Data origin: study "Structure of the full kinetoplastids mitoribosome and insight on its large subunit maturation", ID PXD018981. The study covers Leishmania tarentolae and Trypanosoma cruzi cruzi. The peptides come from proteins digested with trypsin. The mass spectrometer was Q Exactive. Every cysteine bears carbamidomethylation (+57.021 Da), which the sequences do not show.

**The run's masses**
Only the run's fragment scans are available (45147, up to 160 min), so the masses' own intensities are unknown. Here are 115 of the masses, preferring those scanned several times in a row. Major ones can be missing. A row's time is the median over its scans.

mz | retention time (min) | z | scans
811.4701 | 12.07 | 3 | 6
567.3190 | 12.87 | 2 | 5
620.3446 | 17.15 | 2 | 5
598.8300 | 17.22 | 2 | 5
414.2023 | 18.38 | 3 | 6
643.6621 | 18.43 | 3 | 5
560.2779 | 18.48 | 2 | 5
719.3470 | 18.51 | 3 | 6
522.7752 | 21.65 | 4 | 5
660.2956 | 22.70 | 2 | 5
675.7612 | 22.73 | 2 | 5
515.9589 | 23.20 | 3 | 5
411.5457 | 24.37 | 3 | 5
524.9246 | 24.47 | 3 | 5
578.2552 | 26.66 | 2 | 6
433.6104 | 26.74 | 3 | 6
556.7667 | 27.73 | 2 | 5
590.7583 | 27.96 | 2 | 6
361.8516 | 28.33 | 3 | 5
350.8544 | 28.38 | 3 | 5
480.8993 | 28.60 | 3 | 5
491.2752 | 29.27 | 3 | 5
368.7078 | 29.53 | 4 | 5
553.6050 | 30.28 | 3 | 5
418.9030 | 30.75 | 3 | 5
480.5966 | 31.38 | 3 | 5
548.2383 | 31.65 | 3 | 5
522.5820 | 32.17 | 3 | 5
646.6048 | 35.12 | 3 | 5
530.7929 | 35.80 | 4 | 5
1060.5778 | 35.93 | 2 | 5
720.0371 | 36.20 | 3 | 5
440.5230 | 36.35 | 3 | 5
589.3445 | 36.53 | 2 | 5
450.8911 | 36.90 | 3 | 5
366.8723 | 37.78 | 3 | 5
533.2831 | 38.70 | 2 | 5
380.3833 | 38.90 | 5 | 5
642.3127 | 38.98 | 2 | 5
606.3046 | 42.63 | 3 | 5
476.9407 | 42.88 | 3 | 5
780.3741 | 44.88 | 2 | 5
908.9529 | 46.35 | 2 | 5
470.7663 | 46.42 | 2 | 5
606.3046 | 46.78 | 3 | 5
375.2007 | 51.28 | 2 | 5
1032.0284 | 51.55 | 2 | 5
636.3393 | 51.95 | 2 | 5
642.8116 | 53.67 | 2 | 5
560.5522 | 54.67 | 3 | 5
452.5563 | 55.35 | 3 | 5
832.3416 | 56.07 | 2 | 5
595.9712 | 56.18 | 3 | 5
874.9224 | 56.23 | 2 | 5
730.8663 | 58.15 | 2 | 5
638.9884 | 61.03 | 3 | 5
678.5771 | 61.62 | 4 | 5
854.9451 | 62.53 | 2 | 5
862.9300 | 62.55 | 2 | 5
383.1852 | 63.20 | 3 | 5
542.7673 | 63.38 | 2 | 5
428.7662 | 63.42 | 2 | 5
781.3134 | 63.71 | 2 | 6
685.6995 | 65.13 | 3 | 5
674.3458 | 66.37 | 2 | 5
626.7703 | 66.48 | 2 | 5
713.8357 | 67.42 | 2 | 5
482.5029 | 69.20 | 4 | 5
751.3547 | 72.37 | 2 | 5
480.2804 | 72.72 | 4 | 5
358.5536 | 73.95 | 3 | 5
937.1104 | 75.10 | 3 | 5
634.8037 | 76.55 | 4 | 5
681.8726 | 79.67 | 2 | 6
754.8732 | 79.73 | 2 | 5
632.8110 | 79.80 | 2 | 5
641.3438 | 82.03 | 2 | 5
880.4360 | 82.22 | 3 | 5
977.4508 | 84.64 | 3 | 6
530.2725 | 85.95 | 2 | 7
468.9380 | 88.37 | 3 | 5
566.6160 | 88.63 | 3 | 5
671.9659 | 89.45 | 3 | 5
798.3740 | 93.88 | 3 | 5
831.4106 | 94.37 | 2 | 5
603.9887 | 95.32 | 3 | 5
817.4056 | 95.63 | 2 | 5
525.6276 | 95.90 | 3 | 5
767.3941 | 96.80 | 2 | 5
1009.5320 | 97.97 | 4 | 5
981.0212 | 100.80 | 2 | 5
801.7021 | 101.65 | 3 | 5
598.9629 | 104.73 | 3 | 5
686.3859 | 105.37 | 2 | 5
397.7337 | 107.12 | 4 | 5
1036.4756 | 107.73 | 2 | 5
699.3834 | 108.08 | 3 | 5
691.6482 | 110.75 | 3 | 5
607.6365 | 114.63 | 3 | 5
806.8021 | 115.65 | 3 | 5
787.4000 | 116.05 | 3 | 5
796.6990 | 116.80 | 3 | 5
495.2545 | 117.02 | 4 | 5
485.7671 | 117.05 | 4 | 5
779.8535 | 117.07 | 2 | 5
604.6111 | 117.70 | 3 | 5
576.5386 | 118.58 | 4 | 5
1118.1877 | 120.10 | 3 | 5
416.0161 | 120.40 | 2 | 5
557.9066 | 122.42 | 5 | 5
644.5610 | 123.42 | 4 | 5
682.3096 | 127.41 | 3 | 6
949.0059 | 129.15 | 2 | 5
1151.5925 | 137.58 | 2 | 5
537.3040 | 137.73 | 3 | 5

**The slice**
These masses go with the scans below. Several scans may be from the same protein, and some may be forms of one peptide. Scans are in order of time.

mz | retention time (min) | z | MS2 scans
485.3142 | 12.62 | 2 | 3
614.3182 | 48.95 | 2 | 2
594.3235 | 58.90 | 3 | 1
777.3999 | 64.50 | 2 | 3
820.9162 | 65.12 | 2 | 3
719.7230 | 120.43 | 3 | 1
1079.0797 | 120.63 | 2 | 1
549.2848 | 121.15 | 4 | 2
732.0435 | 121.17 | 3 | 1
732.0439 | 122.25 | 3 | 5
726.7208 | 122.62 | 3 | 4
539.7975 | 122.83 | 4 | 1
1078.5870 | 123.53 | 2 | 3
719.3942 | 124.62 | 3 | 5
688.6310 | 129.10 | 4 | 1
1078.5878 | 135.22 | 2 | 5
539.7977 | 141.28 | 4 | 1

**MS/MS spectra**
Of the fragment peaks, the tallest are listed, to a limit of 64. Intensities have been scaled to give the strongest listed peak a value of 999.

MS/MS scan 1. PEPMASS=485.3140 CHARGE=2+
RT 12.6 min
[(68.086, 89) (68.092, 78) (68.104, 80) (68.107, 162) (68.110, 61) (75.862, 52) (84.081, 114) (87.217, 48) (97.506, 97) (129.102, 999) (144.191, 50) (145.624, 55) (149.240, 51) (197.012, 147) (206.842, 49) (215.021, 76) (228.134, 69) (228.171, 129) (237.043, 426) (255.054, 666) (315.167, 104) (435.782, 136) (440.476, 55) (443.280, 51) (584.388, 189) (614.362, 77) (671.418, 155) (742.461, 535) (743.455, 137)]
Rank 1: VKASPLARK
P(correct): 95%
Alternatives: none
What each peak is: 129.102 y1-H2O, 742.461 y7, 584.388 y5, 671.418 y6, 435.782 y8(2+), 228.171 b2, 84.081 imm(K-NH3)

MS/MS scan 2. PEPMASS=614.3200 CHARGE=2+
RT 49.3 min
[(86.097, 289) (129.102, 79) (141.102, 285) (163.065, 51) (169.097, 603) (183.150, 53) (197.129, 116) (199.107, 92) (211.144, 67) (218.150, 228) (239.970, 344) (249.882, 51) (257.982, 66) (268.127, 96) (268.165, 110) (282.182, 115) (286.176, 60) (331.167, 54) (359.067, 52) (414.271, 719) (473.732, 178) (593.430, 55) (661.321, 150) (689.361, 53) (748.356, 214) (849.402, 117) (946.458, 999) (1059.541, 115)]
Rank 1: APIPTSPSTSGGR
P(correct): 90%
Alternatives: none
What each peak is: 946.458 y10, 169.097 b2, 86.097 imm(L/I), 141.102 a2, 748.356 y8, 473.732 y10(2+), 661.321 y7, 849.402 y9, 282.182 b3, 1059.541 y11, 199.107 internal PT, 211.144 internal PI, 331.167 y7(2+), 183.150 internal PI-CO

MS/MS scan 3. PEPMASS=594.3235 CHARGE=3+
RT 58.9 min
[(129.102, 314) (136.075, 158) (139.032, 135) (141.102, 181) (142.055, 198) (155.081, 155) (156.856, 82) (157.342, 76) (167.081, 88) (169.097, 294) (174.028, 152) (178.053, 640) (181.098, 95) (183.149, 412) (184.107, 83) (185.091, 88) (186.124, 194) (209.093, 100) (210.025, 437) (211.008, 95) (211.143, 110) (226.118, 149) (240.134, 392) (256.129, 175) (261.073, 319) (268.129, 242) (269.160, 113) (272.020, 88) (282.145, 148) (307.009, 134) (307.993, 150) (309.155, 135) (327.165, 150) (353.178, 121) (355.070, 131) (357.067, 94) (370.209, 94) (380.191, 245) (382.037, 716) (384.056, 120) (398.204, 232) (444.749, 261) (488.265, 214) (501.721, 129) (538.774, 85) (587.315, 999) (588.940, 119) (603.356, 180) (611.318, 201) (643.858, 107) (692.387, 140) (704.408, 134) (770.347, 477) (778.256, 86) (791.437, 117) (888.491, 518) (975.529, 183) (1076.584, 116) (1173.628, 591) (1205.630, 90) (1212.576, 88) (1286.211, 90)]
Rank 1: TGPAAPIPTSPSTSGGRVK
P(correct): 99%
Alternatives: none
What each peak is: 587.315 y12(2+), 1173.628 y12, 888.491 y9, 240.134 internal PAA, 129.102 y1-H2O, 444.749 y9(2+), 380.191 b5-H2O, 398.204 b5, 488.265 y10(2+), 975.529 y10, 603.356 y6, 256.129 b3, 327.165 b4, 226.118 internal GPA, 692.387 y14(2+), 309.155 b4-H2O, 704.408 y7, 791.437 y8, 1076.584 y11, 643.858 y13(2+), 370.209 a5

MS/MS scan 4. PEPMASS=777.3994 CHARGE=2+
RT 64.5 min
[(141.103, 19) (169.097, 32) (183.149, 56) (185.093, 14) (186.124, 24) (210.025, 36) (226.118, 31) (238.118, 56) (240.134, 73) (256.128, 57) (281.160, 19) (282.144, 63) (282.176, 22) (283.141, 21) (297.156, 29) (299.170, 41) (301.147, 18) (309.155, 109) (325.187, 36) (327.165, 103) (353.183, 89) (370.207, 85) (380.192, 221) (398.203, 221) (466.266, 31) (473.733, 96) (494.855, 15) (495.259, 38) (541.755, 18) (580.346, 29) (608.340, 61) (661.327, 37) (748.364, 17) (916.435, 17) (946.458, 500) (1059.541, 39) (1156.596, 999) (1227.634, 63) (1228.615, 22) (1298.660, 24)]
Compared with scan 3, the neutral mass is about 227.16 Da lighter. The peaks in common include scan 3's b3, b4 and b5. Moved by the same mass, divided by the ion's charge: that scan's y9 to 661.327 (y7 here), y10 to 748.364 (y8 here), y12 to 946.458 (y10 here), y12(2+) to 473.733 (y10(2+) here).
Rank 1: TGPAAPIPTSPSTSGGR
P(correct): 90%
Alternatives: none
What each peak is: 1156.596 y12, 946.458 y10, 380.192 b5-H2O, 398.203 b5, 309.155 b4-H2O, 327.165 b4, 473.733 y10(2+), 370.207 a5, 240.134 internal PAA, 1227.634 y13, 608.340 b7, 256.128 b3, 238.118 b3-H2O, 299.170 a4, 1059.541 y11, 495.259 b6, 661.327 y7, 169.097 internal PA, 226.118 internal GPA, 297.156 internal GPAA, 580.346 a7, 1298.660 y14, 141.103 internal PA-CO, 748.364 y8, 185.093 internal SP

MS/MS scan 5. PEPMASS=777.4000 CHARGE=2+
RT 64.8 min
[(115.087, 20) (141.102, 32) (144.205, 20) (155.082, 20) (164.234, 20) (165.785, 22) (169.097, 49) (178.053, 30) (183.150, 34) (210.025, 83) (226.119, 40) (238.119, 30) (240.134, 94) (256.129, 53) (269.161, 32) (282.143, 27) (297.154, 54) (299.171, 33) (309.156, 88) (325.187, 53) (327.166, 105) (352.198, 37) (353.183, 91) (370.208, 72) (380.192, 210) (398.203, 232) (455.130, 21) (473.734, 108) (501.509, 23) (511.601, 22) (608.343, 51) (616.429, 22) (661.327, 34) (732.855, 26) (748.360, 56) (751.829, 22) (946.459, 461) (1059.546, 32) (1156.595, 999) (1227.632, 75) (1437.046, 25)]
The same precursor as scan 4 and at about the same time. Recurring here: scan 4's b7, y7, y8, y10, y10(2+), y11, y12 and y13.
Rank 1: TGPAAPIPTSPSTSGGR
P(correct): 90%
Alternatives: none
What each peak is: 1156.595 y12, 946.459 y10, 398.203 b5, 380.192 b5-H2O, 473.734 y10(2+), 327.166 b4, 240.134 internal PAA, 309.156 b4-H2O, 1227.632 y13, 370.208 a5, 748.360 y8, 297.154 internal GPAA, 256.129 b3, 608.343 b7, 169.097 internal PA, 226.119 internal GPA, 661.327 y7, 299.171 a4, 1059.546 y11, 141.102 internal PA-CO, 238.119 b3-H2O, 155.082 internal GP

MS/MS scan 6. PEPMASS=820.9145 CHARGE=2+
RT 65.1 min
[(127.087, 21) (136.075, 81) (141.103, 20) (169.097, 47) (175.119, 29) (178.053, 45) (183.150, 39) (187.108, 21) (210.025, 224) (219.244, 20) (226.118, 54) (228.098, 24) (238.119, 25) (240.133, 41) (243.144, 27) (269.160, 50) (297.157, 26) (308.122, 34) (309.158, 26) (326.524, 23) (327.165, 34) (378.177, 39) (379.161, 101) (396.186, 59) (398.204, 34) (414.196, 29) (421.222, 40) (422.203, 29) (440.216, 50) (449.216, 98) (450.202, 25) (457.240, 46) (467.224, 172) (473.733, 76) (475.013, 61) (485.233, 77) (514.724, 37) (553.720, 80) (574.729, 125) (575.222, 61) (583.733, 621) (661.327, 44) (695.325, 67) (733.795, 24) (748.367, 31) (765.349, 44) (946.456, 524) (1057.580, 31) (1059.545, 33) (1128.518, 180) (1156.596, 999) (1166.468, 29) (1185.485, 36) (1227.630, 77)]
Against scan 5, this peptide measures about 87.03 Da heavier. The peaks in common include that scan's y7, y8, y10, y10(2+), y11, y12 and y13. Shifted by that mass: scan 5's b4 to 414.196 (b5 here), b5 to 485.233 (b6 here).
Rank 1: STGPAAPIPTSPSTSGGR
P(correct): 90%
Alternatives: none
What each peak is: 1156.596 y12, 946.456 y10, 467.224 b6-H2O, 485.233 b6, 1227.630 y13, 473.733 y10(2+), 396.186 b5-H2O, 226.118 internal GPA, 169.097 internal PA, 457.240 a6, 661.327 y7, 240.133 internal PAA, 327.165 internal TGPA, 1059.545 y11, 748.367 y8, 414.196 b5, 175.119 y1, 297.157 internal GPAA, 228.098 b3-H2O, 141.103 internal PA-CO

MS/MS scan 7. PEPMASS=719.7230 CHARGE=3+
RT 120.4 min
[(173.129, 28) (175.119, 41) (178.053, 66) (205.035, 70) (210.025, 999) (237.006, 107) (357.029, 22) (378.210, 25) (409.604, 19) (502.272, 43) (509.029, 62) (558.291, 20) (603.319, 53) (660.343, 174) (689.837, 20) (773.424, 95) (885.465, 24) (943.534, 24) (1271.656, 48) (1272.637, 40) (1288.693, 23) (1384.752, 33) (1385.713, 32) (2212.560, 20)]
Rank 1: KTAQELN(deam)VSLEGIIGTGGGVGR
P(correct): 85%
Alternatives: none
What each peak is: 660.343 y8, 773.424 y9, 603.319 y7, 1271.656 b12, 502.272 y6, 175.119 y1, 1384.752 b13, 378.210 y9-H2O(2+), 943.534 y11, 885.465 b8, 558.291 b5

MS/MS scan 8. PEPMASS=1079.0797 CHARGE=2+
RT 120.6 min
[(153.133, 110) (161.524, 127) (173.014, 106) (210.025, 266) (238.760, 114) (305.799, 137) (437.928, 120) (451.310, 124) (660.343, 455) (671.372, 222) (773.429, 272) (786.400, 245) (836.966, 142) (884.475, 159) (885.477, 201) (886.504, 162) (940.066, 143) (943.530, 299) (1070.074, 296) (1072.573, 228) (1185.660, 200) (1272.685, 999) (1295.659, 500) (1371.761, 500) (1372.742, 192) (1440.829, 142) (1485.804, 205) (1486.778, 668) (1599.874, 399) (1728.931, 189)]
The same neutral mass as scan 7, in a different charge state and at about the same time. The peaks in common include that scan's b8, y8, y9 and y11.
Rank 1: KTAQELN(deam)VSLEGIIGTGGGVGR
P(correct): 98%
Alternatives: none
What each peak is: 1272.685 y14, 1486.778 y16, 1371.761 y15, 660.343 y8, 1599.874 y17, 943.530 y11, 1070.074 parent-H2O(2+), 773.429 y9, 786.400 b7, 1072.573 y12, 671.372 b6, 885.477 b8, 1185.660 y13, 1728.931 y18, 886.504 y10

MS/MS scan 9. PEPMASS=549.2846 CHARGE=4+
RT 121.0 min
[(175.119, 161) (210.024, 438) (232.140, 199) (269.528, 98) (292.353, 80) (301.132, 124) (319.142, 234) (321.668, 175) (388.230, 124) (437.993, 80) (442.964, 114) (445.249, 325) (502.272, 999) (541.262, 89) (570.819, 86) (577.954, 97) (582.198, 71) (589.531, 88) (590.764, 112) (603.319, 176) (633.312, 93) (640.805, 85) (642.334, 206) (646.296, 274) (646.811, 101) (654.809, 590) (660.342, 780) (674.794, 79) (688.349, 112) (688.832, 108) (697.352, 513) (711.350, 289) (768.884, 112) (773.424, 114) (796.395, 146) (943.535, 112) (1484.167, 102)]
Rank 1: KTAQELNVSLEGIIGTGGGVGR + a calcium ion in place of two protons (+37.947 Da) (site open)
P(correct): 40%
Alternatives: none
What each peak is: 502.272 y6, 660.342 y8, 654.809 b12(2+), 445.249 y5, 711.350 b13(2+), 646.296 b12-NH3(2+), 642.334 y8-H2O, 232.140 y2, 603.319 y7, 321.668 y8-H2O(2+), 175.119 y1, 796.395 b15(2+), 388.230 y4, 773.424 y9, 943.535 y11

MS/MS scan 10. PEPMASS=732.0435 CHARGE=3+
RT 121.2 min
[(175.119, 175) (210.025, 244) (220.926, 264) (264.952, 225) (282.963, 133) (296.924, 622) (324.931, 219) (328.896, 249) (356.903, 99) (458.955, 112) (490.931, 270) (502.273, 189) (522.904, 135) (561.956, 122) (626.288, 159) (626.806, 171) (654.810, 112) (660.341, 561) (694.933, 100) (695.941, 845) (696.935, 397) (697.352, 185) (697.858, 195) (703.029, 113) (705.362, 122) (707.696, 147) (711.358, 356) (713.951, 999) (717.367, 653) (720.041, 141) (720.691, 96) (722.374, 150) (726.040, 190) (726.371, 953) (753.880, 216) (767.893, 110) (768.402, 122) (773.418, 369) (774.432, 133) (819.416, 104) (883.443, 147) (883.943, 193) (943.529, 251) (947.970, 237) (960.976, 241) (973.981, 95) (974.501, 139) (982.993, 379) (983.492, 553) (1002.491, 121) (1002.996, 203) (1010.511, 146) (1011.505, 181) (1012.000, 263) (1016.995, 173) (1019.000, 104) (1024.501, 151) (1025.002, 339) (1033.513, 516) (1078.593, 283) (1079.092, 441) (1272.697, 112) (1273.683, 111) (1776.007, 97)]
Rank 1: KTAQELNVSLEGIIGTGGGVGR + a calcium ion in place of two protons (+37.947 Da) (site open)
P(correct): 40%
Alternatives: none
What each peak is: 726.371 parent-NH3(3+), 660.341 y8, 983.492 y20(2+) isotope, 1033.513 y21(2+), 982.993 y20(2+), 773.418 y9, 711.358 b13(2+), 1025.002 y21-NH3(2+), 943.529 y11, 883.943 y18(2+) isotope, 726.040 parent-H2O(3+), 502.273 y6, 175.119 y1, 626.288 b11(2+), 1024.501 y21-H2O(2+), 883.443 y18(2+), 1010.511 b21(2+), 768.402 b7-NH3, 705.362 y15(2+), 654.810 b12(2+), 767.893 b14(2+), 973.981 y20-H2O(2+)

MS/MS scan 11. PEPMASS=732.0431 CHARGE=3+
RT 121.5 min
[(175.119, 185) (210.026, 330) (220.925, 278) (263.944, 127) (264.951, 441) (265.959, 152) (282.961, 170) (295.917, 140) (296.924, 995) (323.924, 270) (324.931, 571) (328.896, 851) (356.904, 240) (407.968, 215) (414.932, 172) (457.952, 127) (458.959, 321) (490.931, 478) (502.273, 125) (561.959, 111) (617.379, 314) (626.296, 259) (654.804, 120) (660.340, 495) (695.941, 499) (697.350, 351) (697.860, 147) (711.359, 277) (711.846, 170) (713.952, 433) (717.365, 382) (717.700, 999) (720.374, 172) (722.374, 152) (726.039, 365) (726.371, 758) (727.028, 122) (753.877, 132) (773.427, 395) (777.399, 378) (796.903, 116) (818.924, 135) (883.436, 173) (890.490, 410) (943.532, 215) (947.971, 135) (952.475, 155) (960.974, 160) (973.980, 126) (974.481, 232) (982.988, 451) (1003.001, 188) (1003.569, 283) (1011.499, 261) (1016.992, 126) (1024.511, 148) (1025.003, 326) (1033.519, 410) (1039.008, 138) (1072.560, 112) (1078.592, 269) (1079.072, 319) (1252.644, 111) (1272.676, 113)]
Against scan 7, this peptide measures about 36.96 Da heavier. Recurring here: that scan's y1, y6, y8, y9 and y11.
Rank 1: KTAQELNVSLEGIIGTGGGVGR, carrying a calcium ion in place of two protons (+37.947 Da) at an undetermined site
P(correct): 90%
Alternatives: none
What each peak is: 726.371 parent-NH3(3+), 660.340 y8, 982.988 y20(2+), 1033.519 y21(2+), 773.427 y9, 726.039 parent-H2O(3+), 1025.003 y21-NH3(2+), 711.359 b13(2+), 626.296 b11(2+), 974.481 y20-NH3(2+), 943.532 y11, 175.119 y1, 883.436 y18(2+), 1024.511 y21-H2O(2+), 973.980 y20-H2O(2+), 502.273 y6, 654.804 b12(2+), 1272.676 y14, 1072.560 y12

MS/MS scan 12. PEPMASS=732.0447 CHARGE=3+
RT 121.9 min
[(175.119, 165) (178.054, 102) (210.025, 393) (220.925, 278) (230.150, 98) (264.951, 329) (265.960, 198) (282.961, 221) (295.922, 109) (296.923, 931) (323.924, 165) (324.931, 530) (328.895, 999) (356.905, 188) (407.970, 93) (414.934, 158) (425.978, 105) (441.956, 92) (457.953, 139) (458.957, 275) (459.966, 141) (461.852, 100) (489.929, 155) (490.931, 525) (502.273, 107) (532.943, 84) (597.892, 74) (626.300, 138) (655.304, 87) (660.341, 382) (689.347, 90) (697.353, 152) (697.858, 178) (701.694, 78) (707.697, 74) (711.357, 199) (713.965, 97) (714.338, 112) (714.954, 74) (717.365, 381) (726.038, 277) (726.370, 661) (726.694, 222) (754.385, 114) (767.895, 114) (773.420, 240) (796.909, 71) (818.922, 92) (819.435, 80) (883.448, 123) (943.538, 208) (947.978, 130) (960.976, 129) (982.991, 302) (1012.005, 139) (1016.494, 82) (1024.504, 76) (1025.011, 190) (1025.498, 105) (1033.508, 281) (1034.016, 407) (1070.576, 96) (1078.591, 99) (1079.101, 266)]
Rank 1: KTAQELNVSLEGIIGTGGGVGR + a potassium ion in place of a proton (+37.956 Da) (site open)
P(correct): 40%
Alternatives: none
What each peak is: 726.370 parent-NH3(3+), 1034.016 y21(2+) isotope, 660.341 y8, 982.991 y20(2+), 1033.508 y21(2+), 726.038 parent-H2O(3+), 773.420 y9, 943.538 y11, 711.357 b13(2+), 1025.011 y21-NH3(2+), 175.119 y1, 626.300 b11(2+), 883.448 y18(2+), 767.895 b14(2+), 502.273 y6, 230.150 b2, 818.922 y17(2+), 689.347 y21(3+), 1024.504 y21-H2O(2+)

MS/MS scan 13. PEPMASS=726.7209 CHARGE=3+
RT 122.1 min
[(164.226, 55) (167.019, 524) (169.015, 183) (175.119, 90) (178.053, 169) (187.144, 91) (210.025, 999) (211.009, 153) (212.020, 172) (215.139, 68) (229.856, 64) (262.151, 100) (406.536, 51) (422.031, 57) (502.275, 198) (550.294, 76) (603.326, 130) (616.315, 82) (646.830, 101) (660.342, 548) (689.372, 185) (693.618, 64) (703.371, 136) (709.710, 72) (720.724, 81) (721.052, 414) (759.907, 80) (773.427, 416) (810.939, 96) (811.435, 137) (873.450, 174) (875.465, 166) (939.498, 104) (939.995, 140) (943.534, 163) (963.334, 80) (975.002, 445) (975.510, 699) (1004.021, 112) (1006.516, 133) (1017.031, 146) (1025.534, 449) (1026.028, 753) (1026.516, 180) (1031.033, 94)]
Compared with scan 11, this peptide measures about 15.97 Da lighter. Recurring here: that scan's y1, y6, y8, y9 and y11. Shifted by that mass, divided by the ion's charge: that scan's b12(2+) to 646.830, b13(2+) to 703.371, y18(2+) to 875.465, y20(2+) to 975.002, y21(2+) to 1025.534.
Rank 1: KTAQELNVSLEGIIGTGGGVGR plus a sodium ion in place of a proton (+21.982 Da), site not determined
P(correct): 90%
Alternatives: none
What each peak is: 1026.028 y21(2+) isotope, 975.510 y20(2+) isotope, 660.342 y8, 1025.534 y21(2+), 975.002 y20(2+), 773.427 y9, 721.052 parent-NH3(3+), 502.275 y6, 875.465 y18(2+), 943.534 y11, 1017.031 y21-NH3(2+), 939.995 y19(2+) isotope, 811.435 y17(2+) isotope, 703.371 b13(2+), 603.326 y7, 939.498 y19(2+), 646.830 b12(2+), 810.939 y17(2+), 175.119 y1, 720.724 parent-H2O(3+), 759.907 b14(2+)

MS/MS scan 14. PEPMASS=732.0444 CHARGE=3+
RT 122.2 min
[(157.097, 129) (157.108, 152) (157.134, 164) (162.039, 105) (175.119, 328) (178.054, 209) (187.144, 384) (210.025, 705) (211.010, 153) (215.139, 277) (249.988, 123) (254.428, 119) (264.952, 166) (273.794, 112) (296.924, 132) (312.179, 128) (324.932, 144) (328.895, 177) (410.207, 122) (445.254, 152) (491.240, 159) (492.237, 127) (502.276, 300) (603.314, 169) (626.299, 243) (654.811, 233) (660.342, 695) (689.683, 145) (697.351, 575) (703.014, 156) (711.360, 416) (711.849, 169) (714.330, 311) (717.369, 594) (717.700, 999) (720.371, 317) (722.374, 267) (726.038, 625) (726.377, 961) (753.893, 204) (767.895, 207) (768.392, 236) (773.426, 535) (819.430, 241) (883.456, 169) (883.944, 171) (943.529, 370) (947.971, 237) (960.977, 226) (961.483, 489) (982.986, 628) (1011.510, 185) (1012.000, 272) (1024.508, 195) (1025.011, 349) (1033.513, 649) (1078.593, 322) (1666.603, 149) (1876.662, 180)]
Same precursor as scan 11. Shared peaks include scan 11's y1, y6, y8, y9, y11, y18(2+), y20(2+) and y21(2+).
Rank 1: KTAQELNVSLEGIIGTGGGVGR and a calcium ion in place of two protons (+37.947 Da), position not fixed by the fragments
P(correct): 90%
Alternatives: none
What each peak is: 726.377 parent-NH3(3+), 660.342 y8, 1033.513 y21(2+), 982.986 y20(2+), 726.038 parent-H2O(3+), 773.426 y9, 711.360 b13(2+), 943.529 y11, 1025.011 y21-NH3(2+), 175.119 y1, 502.276 y6, 626.299 b11(2+), 768.392 b14(2+) isotope, 654.811 b12(2+), 767.895 b14(2+), 1024.508 y21-H2O(2+), 603.314 y7, 883.456 y18(2+), 445.254 y5, 157.108 y1-H2O, 157.097 internal GV

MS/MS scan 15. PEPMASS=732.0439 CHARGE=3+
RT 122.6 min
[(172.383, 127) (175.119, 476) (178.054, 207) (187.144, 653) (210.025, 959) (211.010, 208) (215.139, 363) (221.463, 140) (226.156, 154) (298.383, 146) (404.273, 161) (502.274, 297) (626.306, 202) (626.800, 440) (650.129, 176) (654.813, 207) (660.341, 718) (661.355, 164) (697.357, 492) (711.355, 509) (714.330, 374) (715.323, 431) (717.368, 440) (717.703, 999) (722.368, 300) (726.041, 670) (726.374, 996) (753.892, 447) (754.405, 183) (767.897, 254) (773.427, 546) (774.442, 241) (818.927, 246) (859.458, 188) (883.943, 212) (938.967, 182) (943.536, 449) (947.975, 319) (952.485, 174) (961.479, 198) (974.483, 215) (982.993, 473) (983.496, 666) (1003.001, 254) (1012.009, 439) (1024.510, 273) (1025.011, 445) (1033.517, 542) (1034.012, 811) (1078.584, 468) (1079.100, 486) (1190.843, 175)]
Rank 1: KTAQELNVSLEGIIGTGGGVGR with a calcium ion in place of two protons (+37.947 Da); the site is not settled
P(correct): 40%
Alternatives: none
What each peak is: 726.374 parent-NH3(3+), 1034.012 y21(2+) isotope, 660.341 y8, 726.041 parent-H2O(3+), 983.496 y20(2+) isotope, 773.427 y9, 1033.517 y21(2+), 711.355 b13(2+), 175.119 y1, 982.993 y20(2+), 943.536 y11, 1025.011 y21-NH3(2+), 502.274 y6, 1024.510 y21-H2O(2+), 767.897 b14(2+), 818.927 y17(2+), 974.483 y20-NH3(2+), 654.813 b12(2+), 626.306 b11(2+), 938.967 y19-NH3(2+)

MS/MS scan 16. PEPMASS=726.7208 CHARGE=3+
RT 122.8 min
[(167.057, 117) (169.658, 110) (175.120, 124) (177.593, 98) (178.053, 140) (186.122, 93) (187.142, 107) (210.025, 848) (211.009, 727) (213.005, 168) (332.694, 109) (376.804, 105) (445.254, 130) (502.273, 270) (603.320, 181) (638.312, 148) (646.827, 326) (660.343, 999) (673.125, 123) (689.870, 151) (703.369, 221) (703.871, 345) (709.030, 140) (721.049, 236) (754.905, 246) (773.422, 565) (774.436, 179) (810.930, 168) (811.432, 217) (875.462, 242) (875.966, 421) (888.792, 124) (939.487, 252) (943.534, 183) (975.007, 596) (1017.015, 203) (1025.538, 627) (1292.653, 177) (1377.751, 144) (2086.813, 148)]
Same precursor as scan 13. The peaks in common include scan 13's y8, y9, y11, y17(2+), y18(2+), y19(2+), y20(2+) and y21(2+).
Rank 1: KTAQELNVSLEGIIGTGGGVGR + a sodium ion in place of a proton (+21.982 Da) (site open)
P(correct): 90%
Alternatives: none
What each peak is: 660.343 y8, 1025.538 y21(2+), 975.007 y20(2+), 773.422 y9, 875.966 y18(2+) isotope, 703.871 b13(2+) isotope, 646.827 b12(2+), 502.273 y6, 939.487 y19(2+), 875.462 y18(2+), 721.049 parent-NH3(3+), 703.369 b13(2+), 811.432 y17(2+) isotope, 1017.015 y21-NH3(2+), 943.534 y11, 603.320 y7, 1292.653 b12, 810.930 y17(2+), 638.312 b12-NH3(2+), 445.254 y5, 175.120 y1

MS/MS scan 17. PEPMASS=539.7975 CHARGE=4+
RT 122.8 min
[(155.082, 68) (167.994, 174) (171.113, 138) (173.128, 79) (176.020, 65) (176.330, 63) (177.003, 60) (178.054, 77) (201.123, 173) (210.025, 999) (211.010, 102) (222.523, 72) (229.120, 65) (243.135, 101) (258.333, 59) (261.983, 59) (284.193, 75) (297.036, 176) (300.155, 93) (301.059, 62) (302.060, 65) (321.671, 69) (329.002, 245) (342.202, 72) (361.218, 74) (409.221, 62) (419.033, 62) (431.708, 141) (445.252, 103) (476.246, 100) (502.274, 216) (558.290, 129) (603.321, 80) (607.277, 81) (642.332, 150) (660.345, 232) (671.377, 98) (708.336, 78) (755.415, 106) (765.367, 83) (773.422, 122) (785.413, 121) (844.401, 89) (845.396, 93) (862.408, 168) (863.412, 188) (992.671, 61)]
Against scan 8, the neutral mass is about 0.98 Da lighter. Shared peaks include scan 8's b6, y8 and y9. Shifted by that mass: scan 8's b7 to 785.413.
Rank 1: KTAQELNVSLEGIIGTGGGVGR
P(correct): 90%
Alternatives: none
What each peak is: 660.345 y8, 502.274 y6, 642.332 y8-H2O, 558.290 b5, 773.422 y9, 785.413 b7, 755.415 y9-H2O, 445.252 y5, 671.377 b6, 300.155 internal LEG, 603.321 y7, 321.671 y8-H2O(2+)
Looks chimeric with: AVLIDLEPGTMDSVR, 3+, precursor 539.28. Ions: 171.113 b2, 361.218 y3, 476.246 y4, 708.336 y6, 862.408 y8

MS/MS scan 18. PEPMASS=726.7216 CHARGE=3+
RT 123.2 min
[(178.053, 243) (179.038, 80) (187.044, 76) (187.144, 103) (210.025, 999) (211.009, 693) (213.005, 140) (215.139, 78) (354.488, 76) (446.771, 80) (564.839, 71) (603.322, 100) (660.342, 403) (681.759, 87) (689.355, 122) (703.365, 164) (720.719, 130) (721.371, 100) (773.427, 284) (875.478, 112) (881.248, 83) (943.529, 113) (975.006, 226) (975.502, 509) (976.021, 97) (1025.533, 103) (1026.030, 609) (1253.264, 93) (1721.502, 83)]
Rank 1: KTAQELNVSLEGIIGTGGGVGR, carrying a sodium ion in place of a proton (+21.982 Da) at an undetermined site
P(correct): 40%
Alternatives: none
What each peak is: 975.502 y20(2+) isotope, 660.342 y8, 773.427 y9, 975.006 y20(2+), 703.365 b13(2+), 720.719 parent-H2O(3+), 943.529 y11, 1025.533 y21(2+), 603.322 y7

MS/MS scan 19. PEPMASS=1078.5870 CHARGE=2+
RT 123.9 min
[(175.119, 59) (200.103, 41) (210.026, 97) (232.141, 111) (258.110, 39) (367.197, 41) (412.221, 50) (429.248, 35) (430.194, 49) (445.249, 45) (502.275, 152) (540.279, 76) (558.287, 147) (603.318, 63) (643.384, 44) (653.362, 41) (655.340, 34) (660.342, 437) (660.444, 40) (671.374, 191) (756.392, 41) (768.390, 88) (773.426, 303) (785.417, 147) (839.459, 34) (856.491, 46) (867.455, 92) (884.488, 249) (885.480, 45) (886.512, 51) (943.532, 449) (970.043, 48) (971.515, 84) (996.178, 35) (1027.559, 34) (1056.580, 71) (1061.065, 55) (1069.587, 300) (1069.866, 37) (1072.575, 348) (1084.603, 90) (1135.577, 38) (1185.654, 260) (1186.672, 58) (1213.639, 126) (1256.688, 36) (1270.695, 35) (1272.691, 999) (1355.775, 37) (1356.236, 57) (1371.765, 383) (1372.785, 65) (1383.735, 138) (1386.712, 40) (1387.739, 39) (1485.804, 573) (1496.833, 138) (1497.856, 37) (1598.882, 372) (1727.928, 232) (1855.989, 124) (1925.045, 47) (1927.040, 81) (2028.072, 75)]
Same neutral mass as scan 17, at another charge. Recurring here: scan 17's b5, b6, b7, y5, y6, y7, y8 and y9.
Rank 1: KTAQELNVSLEGIIGTGGGVGR
P(correct): 99%
Alternatives: none
What each peak is: 1272.691 y14, 1485.804 y16, 943.532 y11, 660.342 y8, 1371.765 y15, 1598.882 y17, 1072.575 y12, 773.426 y9, 1069.587 parent-H2O(2+), 1185.654 y13, 884.488 b8, 1727.928 y18, 671.374 b6, 502.275 y6, 558.287 b5, 785.417 b7, 1383.735 b13, 1496.833 b14, 1213.639 b11, 1855.989 y19, 232.141 y2, 867.455 b8-NH3, 1084.603 b10, 768.390 b7-NH3, 971.515 b9, 1927.040 y20, 540.279 b5-H2O, 2028.072 y21, 603.318 y7, 175.119 y1, 886.512 y10, 412.221 b4-NH3, 430.194 internal TAQE, 1925.045 b20, 856.491 a8, 445.249 y5, 653.362 b6-H2O, 200.103 internal AQ, 756.392 y9-NH3, 258.110 internal QE, 429.248 b4

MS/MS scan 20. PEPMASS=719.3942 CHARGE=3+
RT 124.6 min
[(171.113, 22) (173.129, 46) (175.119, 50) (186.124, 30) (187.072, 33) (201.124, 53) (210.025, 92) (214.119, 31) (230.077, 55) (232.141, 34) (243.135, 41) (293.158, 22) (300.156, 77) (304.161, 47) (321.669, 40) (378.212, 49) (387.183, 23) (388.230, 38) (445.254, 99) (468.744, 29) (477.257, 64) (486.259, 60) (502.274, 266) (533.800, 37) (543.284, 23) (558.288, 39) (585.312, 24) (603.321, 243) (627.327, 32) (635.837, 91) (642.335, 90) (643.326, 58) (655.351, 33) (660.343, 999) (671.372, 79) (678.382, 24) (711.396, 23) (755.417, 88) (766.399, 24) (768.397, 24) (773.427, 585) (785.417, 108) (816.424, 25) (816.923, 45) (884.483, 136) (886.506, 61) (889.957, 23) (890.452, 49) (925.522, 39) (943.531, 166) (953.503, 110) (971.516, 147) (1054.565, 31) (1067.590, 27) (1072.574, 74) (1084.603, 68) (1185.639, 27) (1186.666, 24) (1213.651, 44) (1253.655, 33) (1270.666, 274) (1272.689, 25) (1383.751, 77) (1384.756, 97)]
The same neutral mass as scan 17, at another charge, but 2 min later. Shared peaks include scan 17's b5, b6, b7, y5, y6, y7, y8 and y9.
Rank 1: KTAQELNVSLEGIIGTGGGVGR
P(correct): 99%
Alternatives: none
What each peak is: 660.343 y8, 773.427 y9, 1270.666 b12, 502.274 y6, 603.321 y7, 943.531 y11, 971.516 b9, 884.483 b8, 953.503 b9-H2O, 785.417 b7, 445.254 y5, 1384.756 b13 isotope, 635.837 b12(2+), 642.335 y8-H2O, 755.417 y9-H2O, 671.372 b6, 1383.751 b13, 300.156 internal LEG, 1072.574 y12, 1084.603 b10, 477.257 b9-H2O(2+), 886.506 y10, 486.259 b9(2+), 201.124 internal SL, 175.119 y1, 378.212 y9-H2O(2+), 173.129 internal SL-CO, 1213.651 b11, 243.135 internal EL, 321.669 y8-H2O(2+), 558.288 b5, 925.522 y11-H2O, 388.230 y4, 533.800 b10-H2O(2+), 232.141 y2, 187.072 internal EG, 627.327 b12-NH3(2+), 214.119 internal NV, 1054.565 y12-H2O, 186.124 internal NV-CO, 1272.689 y14, 585.312 y7-H2O, 768.397 b7-NH3, 171.113 internal GI, 293.158 y7-H2O(2+)

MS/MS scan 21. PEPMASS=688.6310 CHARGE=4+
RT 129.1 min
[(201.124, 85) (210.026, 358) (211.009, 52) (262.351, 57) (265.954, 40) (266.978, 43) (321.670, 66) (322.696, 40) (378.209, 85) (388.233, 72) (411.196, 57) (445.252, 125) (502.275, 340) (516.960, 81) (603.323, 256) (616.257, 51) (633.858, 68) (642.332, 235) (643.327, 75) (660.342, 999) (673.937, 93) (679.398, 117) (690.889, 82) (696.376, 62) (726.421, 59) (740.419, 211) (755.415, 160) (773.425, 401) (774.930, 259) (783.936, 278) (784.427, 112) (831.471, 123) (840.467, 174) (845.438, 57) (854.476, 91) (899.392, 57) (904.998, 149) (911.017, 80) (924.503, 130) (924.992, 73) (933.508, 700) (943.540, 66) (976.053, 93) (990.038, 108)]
Relative to scan 17, this peptide measures about 595.33 Da heavier. Shared peaks include scan 17's y5, y6, y7, y8 and y9.
Rank 1: ASPLARKTAQELNVSLEGIIGTGGGVGR
P(correct): 90%
Alternatives: none
What each peak is: 660.342 y8, 933.508 b18(2+), 773.425 y9, 502.275 y6, 783.936 b15(2+), 774.930 b15-H2O(2+), 603.323 y7, 642.332 y8-H2O, 740.419 b14(2+), 840.467 b16(2+), 755.415 y9-H2O, 904.998 b17(2+), 924.503 b18-H2O(2+), 445.252 y5, 831.471 b16-H2O(2+), 990.038 b19(2+), 378.209 y9-H2O(2+), 201.124 internal SL, 690.889 b13(2+), 643.327 y8-NH3, 924.992 b18-NH3(2+), 388.233 y4, 633.858 b12(2+), 943.540 y11, 321.670 y8-H2O(2+)

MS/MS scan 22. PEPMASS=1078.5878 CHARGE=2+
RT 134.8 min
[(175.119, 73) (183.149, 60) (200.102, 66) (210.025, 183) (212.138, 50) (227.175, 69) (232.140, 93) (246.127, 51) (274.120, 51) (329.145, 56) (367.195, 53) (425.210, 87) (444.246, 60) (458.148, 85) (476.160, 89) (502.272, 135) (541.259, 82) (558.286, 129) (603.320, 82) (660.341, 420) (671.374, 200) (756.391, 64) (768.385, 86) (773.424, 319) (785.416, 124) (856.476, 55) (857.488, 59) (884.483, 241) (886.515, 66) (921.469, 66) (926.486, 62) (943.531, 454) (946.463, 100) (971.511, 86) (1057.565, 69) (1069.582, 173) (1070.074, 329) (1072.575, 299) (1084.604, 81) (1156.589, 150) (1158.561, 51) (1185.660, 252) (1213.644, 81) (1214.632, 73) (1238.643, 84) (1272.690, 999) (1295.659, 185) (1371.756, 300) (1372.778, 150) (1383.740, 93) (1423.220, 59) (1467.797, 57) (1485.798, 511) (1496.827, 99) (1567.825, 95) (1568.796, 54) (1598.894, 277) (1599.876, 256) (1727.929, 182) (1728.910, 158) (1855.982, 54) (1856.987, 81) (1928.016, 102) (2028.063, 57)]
The same neutral mass as scan 17, at another charge, but 12 min later. Shared peaks include that scan's b5, b6, b7, y6, y7, y8 and y9.
Rank 1: KTAQELNVSLEGIIGTGGGVGR
P(correct): 99%
Alternatives: none
What each peak is: 1272.690 y14, 1485.798 y16, 943.531 y11, 660.341 y8, 1070.074 parent-NH3(2+), 773.424 y9, 1371.756 y15, 1072.575 y12, 1598.894 y17, 1185.660 y13, 884.483 b8, 671.374 b6, 1727.929 y18, 1069.582 parent-H2O(2+), 502.272 y6, 558.286 b5, 785.416 b7, 1496.827 b14, 232.140 y2, 1383.740 b13, 768.385 b7-NH3, 971.511 b9, 603.320 y7, 541.259 b5-NH3, 1213.644 b11, 1856.987 y19 isotope, 1084.604 b10, 175.119 y1, 227.175 internal II, 886.515 y10, 200.102 internal AQ, 756.391 y9-NH3, 2028.063 y21, 1467.797 y16-H2O, 329.145 internal AQE, 1855.982 y19, 212.138 b2-H2O

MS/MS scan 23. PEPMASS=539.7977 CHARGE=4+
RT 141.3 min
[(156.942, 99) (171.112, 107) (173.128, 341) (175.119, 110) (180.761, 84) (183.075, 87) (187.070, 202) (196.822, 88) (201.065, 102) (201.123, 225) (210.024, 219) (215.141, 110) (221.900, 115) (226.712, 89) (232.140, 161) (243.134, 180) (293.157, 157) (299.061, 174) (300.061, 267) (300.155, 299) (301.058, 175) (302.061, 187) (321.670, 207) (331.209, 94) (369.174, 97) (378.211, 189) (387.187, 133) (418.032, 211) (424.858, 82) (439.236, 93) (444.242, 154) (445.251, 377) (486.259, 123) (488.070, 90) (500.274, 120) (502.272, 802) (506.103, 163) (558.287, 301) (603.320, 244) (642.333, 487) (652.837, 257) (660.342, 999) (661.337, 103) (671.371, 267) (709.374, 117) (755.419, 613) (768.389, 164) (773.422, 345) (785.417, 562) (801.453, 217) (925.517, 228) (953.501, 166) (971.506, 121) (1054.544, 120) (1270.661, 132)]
The same neutral mass as scan 22, at another charge, but 6 min later. Recurring here: scan 22's b7, b9, y1, y2, y6, y7, y8 and y9.
Rank 1: KTAQELNVSLEGIIGTGGGVGR
P(correct): 99%
Alternatives: none
What each peak is: 660.342 y8, 502.272 y6, 755.419 y9-H2O, 785.417 b7, 642.333 y8-H2O, 445.251 y5, 773.422 y9, 173.128 internal SL-CO, 558.287 b5, 300.155 internal LEG, 671.371 b6, 603.320 y7, 925.517 y11-H2O, 201.123 internal SL, 321.670 y8-H2O(2+), 187.070 internal EG, 378.211 y9-H2O(2+), 243.134 internal EL, 953.501 b9-H2O, 768.389 b7-NH3, 232.140 y2, 293.157 y7-H2O(2+), 387.187 internal SLEG, 1270.661 b12, 486.259 b9(2+), 971.506 b9, 215.141 internal EL-CO, 175.119 y1, 171.112 internal GI, 331.209 y3

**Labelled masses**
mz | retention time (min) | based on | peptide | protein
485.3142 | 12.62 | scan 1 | VKASPLARK | dihydrolipoyllysine-residue acetyltransferase (A0A7J6Y4U5)
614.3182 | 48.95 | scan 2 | APIPTSPSTSGGR | dihydrolipoyllysine-residue acetyltransferase (A0A7J6Y4U5)
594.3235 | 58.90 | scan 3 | TGPAAPIPTSPSTSGGRVK | dihydrolipoyllysine-residue acetyltransferase (A0A7J6Y4U5)
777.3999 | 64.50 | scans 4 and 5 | TGPAAPIPTSPSTSGGR | dihydrolipoyllysine-residue acetyltransferase (A0A7J6Y4U5)
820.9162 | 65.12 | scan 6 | STGPAAPIPTSPSTSGGR | dihydrolipoyllysine-residue acetyltransferase (A0A7J6Y4U5)
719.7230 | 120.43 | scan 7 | KTAQELN(deam)VSLEGIIGTGGGVGR | dihydrolipoyllysine-residue acetyltransferase (A0A7J6Y4U5)
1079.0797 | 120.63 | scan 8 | KTAQELN(deam)VSLEGIIGTGGGVGR | dihydrolipoyllysine-residue acetyltransferase (A0A7J6Y4U5)
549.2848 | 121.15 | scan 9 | KTAQELNVSLEGIIGTGGGVGR and a calcium ion in place of two protons (+37.947 Da), position not fixed by the fragments (only a guess) | dihydrolipoyllysine-residue acetyltransferase (A0A7J6Y4U5), if the peptide is right
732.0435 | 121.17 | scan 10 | KTAQELNVSLEGIIGTGGGVGR and a calcium ion in place of two protons (+37.947 Da), position not fixed by the fragments (only a guess) | dihydrolipoyllysine-residue acetyltransferase (A0A7J6Y4U5), if the peptide is right
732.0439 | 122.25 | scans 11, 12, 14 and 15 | KTAQELNVSLEGIIGTGGGVGR with a calcium ion in place of two protons (+37.947 Da); the site is not settled | dihydrolipoyllysine-residue acetyltransferase (A0A7J6Y4U5)
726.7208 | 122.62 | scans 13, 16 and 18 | KTAQELNVSLEGIIGTGGGVGR and a sodium ion in place of a proton (+21.982 Da), position not fixed by the fragments | dihydrolipoyllysine-residue acetyltransferase (A0A7J6Y4U5)
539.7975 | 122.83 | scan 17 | KTAQELNVSLEGIIGTGGGVGR | dihydrolipoyllysine-residue acetyltransferase (A0A7J6Y4U5)
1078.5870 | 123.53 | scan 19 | KTAQELNVSLEGIIGTGGGVGR | dihydrolipoyllysine-residue acetyltransferase (A0A7J6Y4U5)
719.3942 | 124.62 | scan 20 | KTAQELNVSLEGIIGTGGGVGR | dihydrolipoyllysine-residue acetyltransferase (A0A7J6Y4U5)
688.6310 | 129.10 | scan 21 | ASPLARKTAQELNVSLEGIIGTGGGVGR | dihydrolipoyllysine-residue acetyltransferase (A0A7J6Y4U5)
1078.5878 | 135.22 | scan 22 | KTAQELNVSLEGIIGTGGGVGR | dihydrolipoyllysine-residue acetyltransferase (A0A7J6Y4U5)
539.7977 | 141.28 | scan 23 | KTAQELNVSLEGIIGTGGGVGR | dihydrolipoyllysine-residue acetyltransferase (A0A7J6Y4U5)

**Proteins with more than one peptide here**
- Scans 1, 2, 3, 4, 5, 6, 7, 8, 11, 13, 14, 16, 17, 19, 20, 21, 22 and 23: 7 peptides of dihydrolipoyllysine-residue acetyltransferase (ECC02_005820, A0A7J6Y4U5, Trypanosoma cruzi). These scans cover residues 133-180 of its 471 residues. Scans 9, 10, 12, 15 and 18 may belong here too.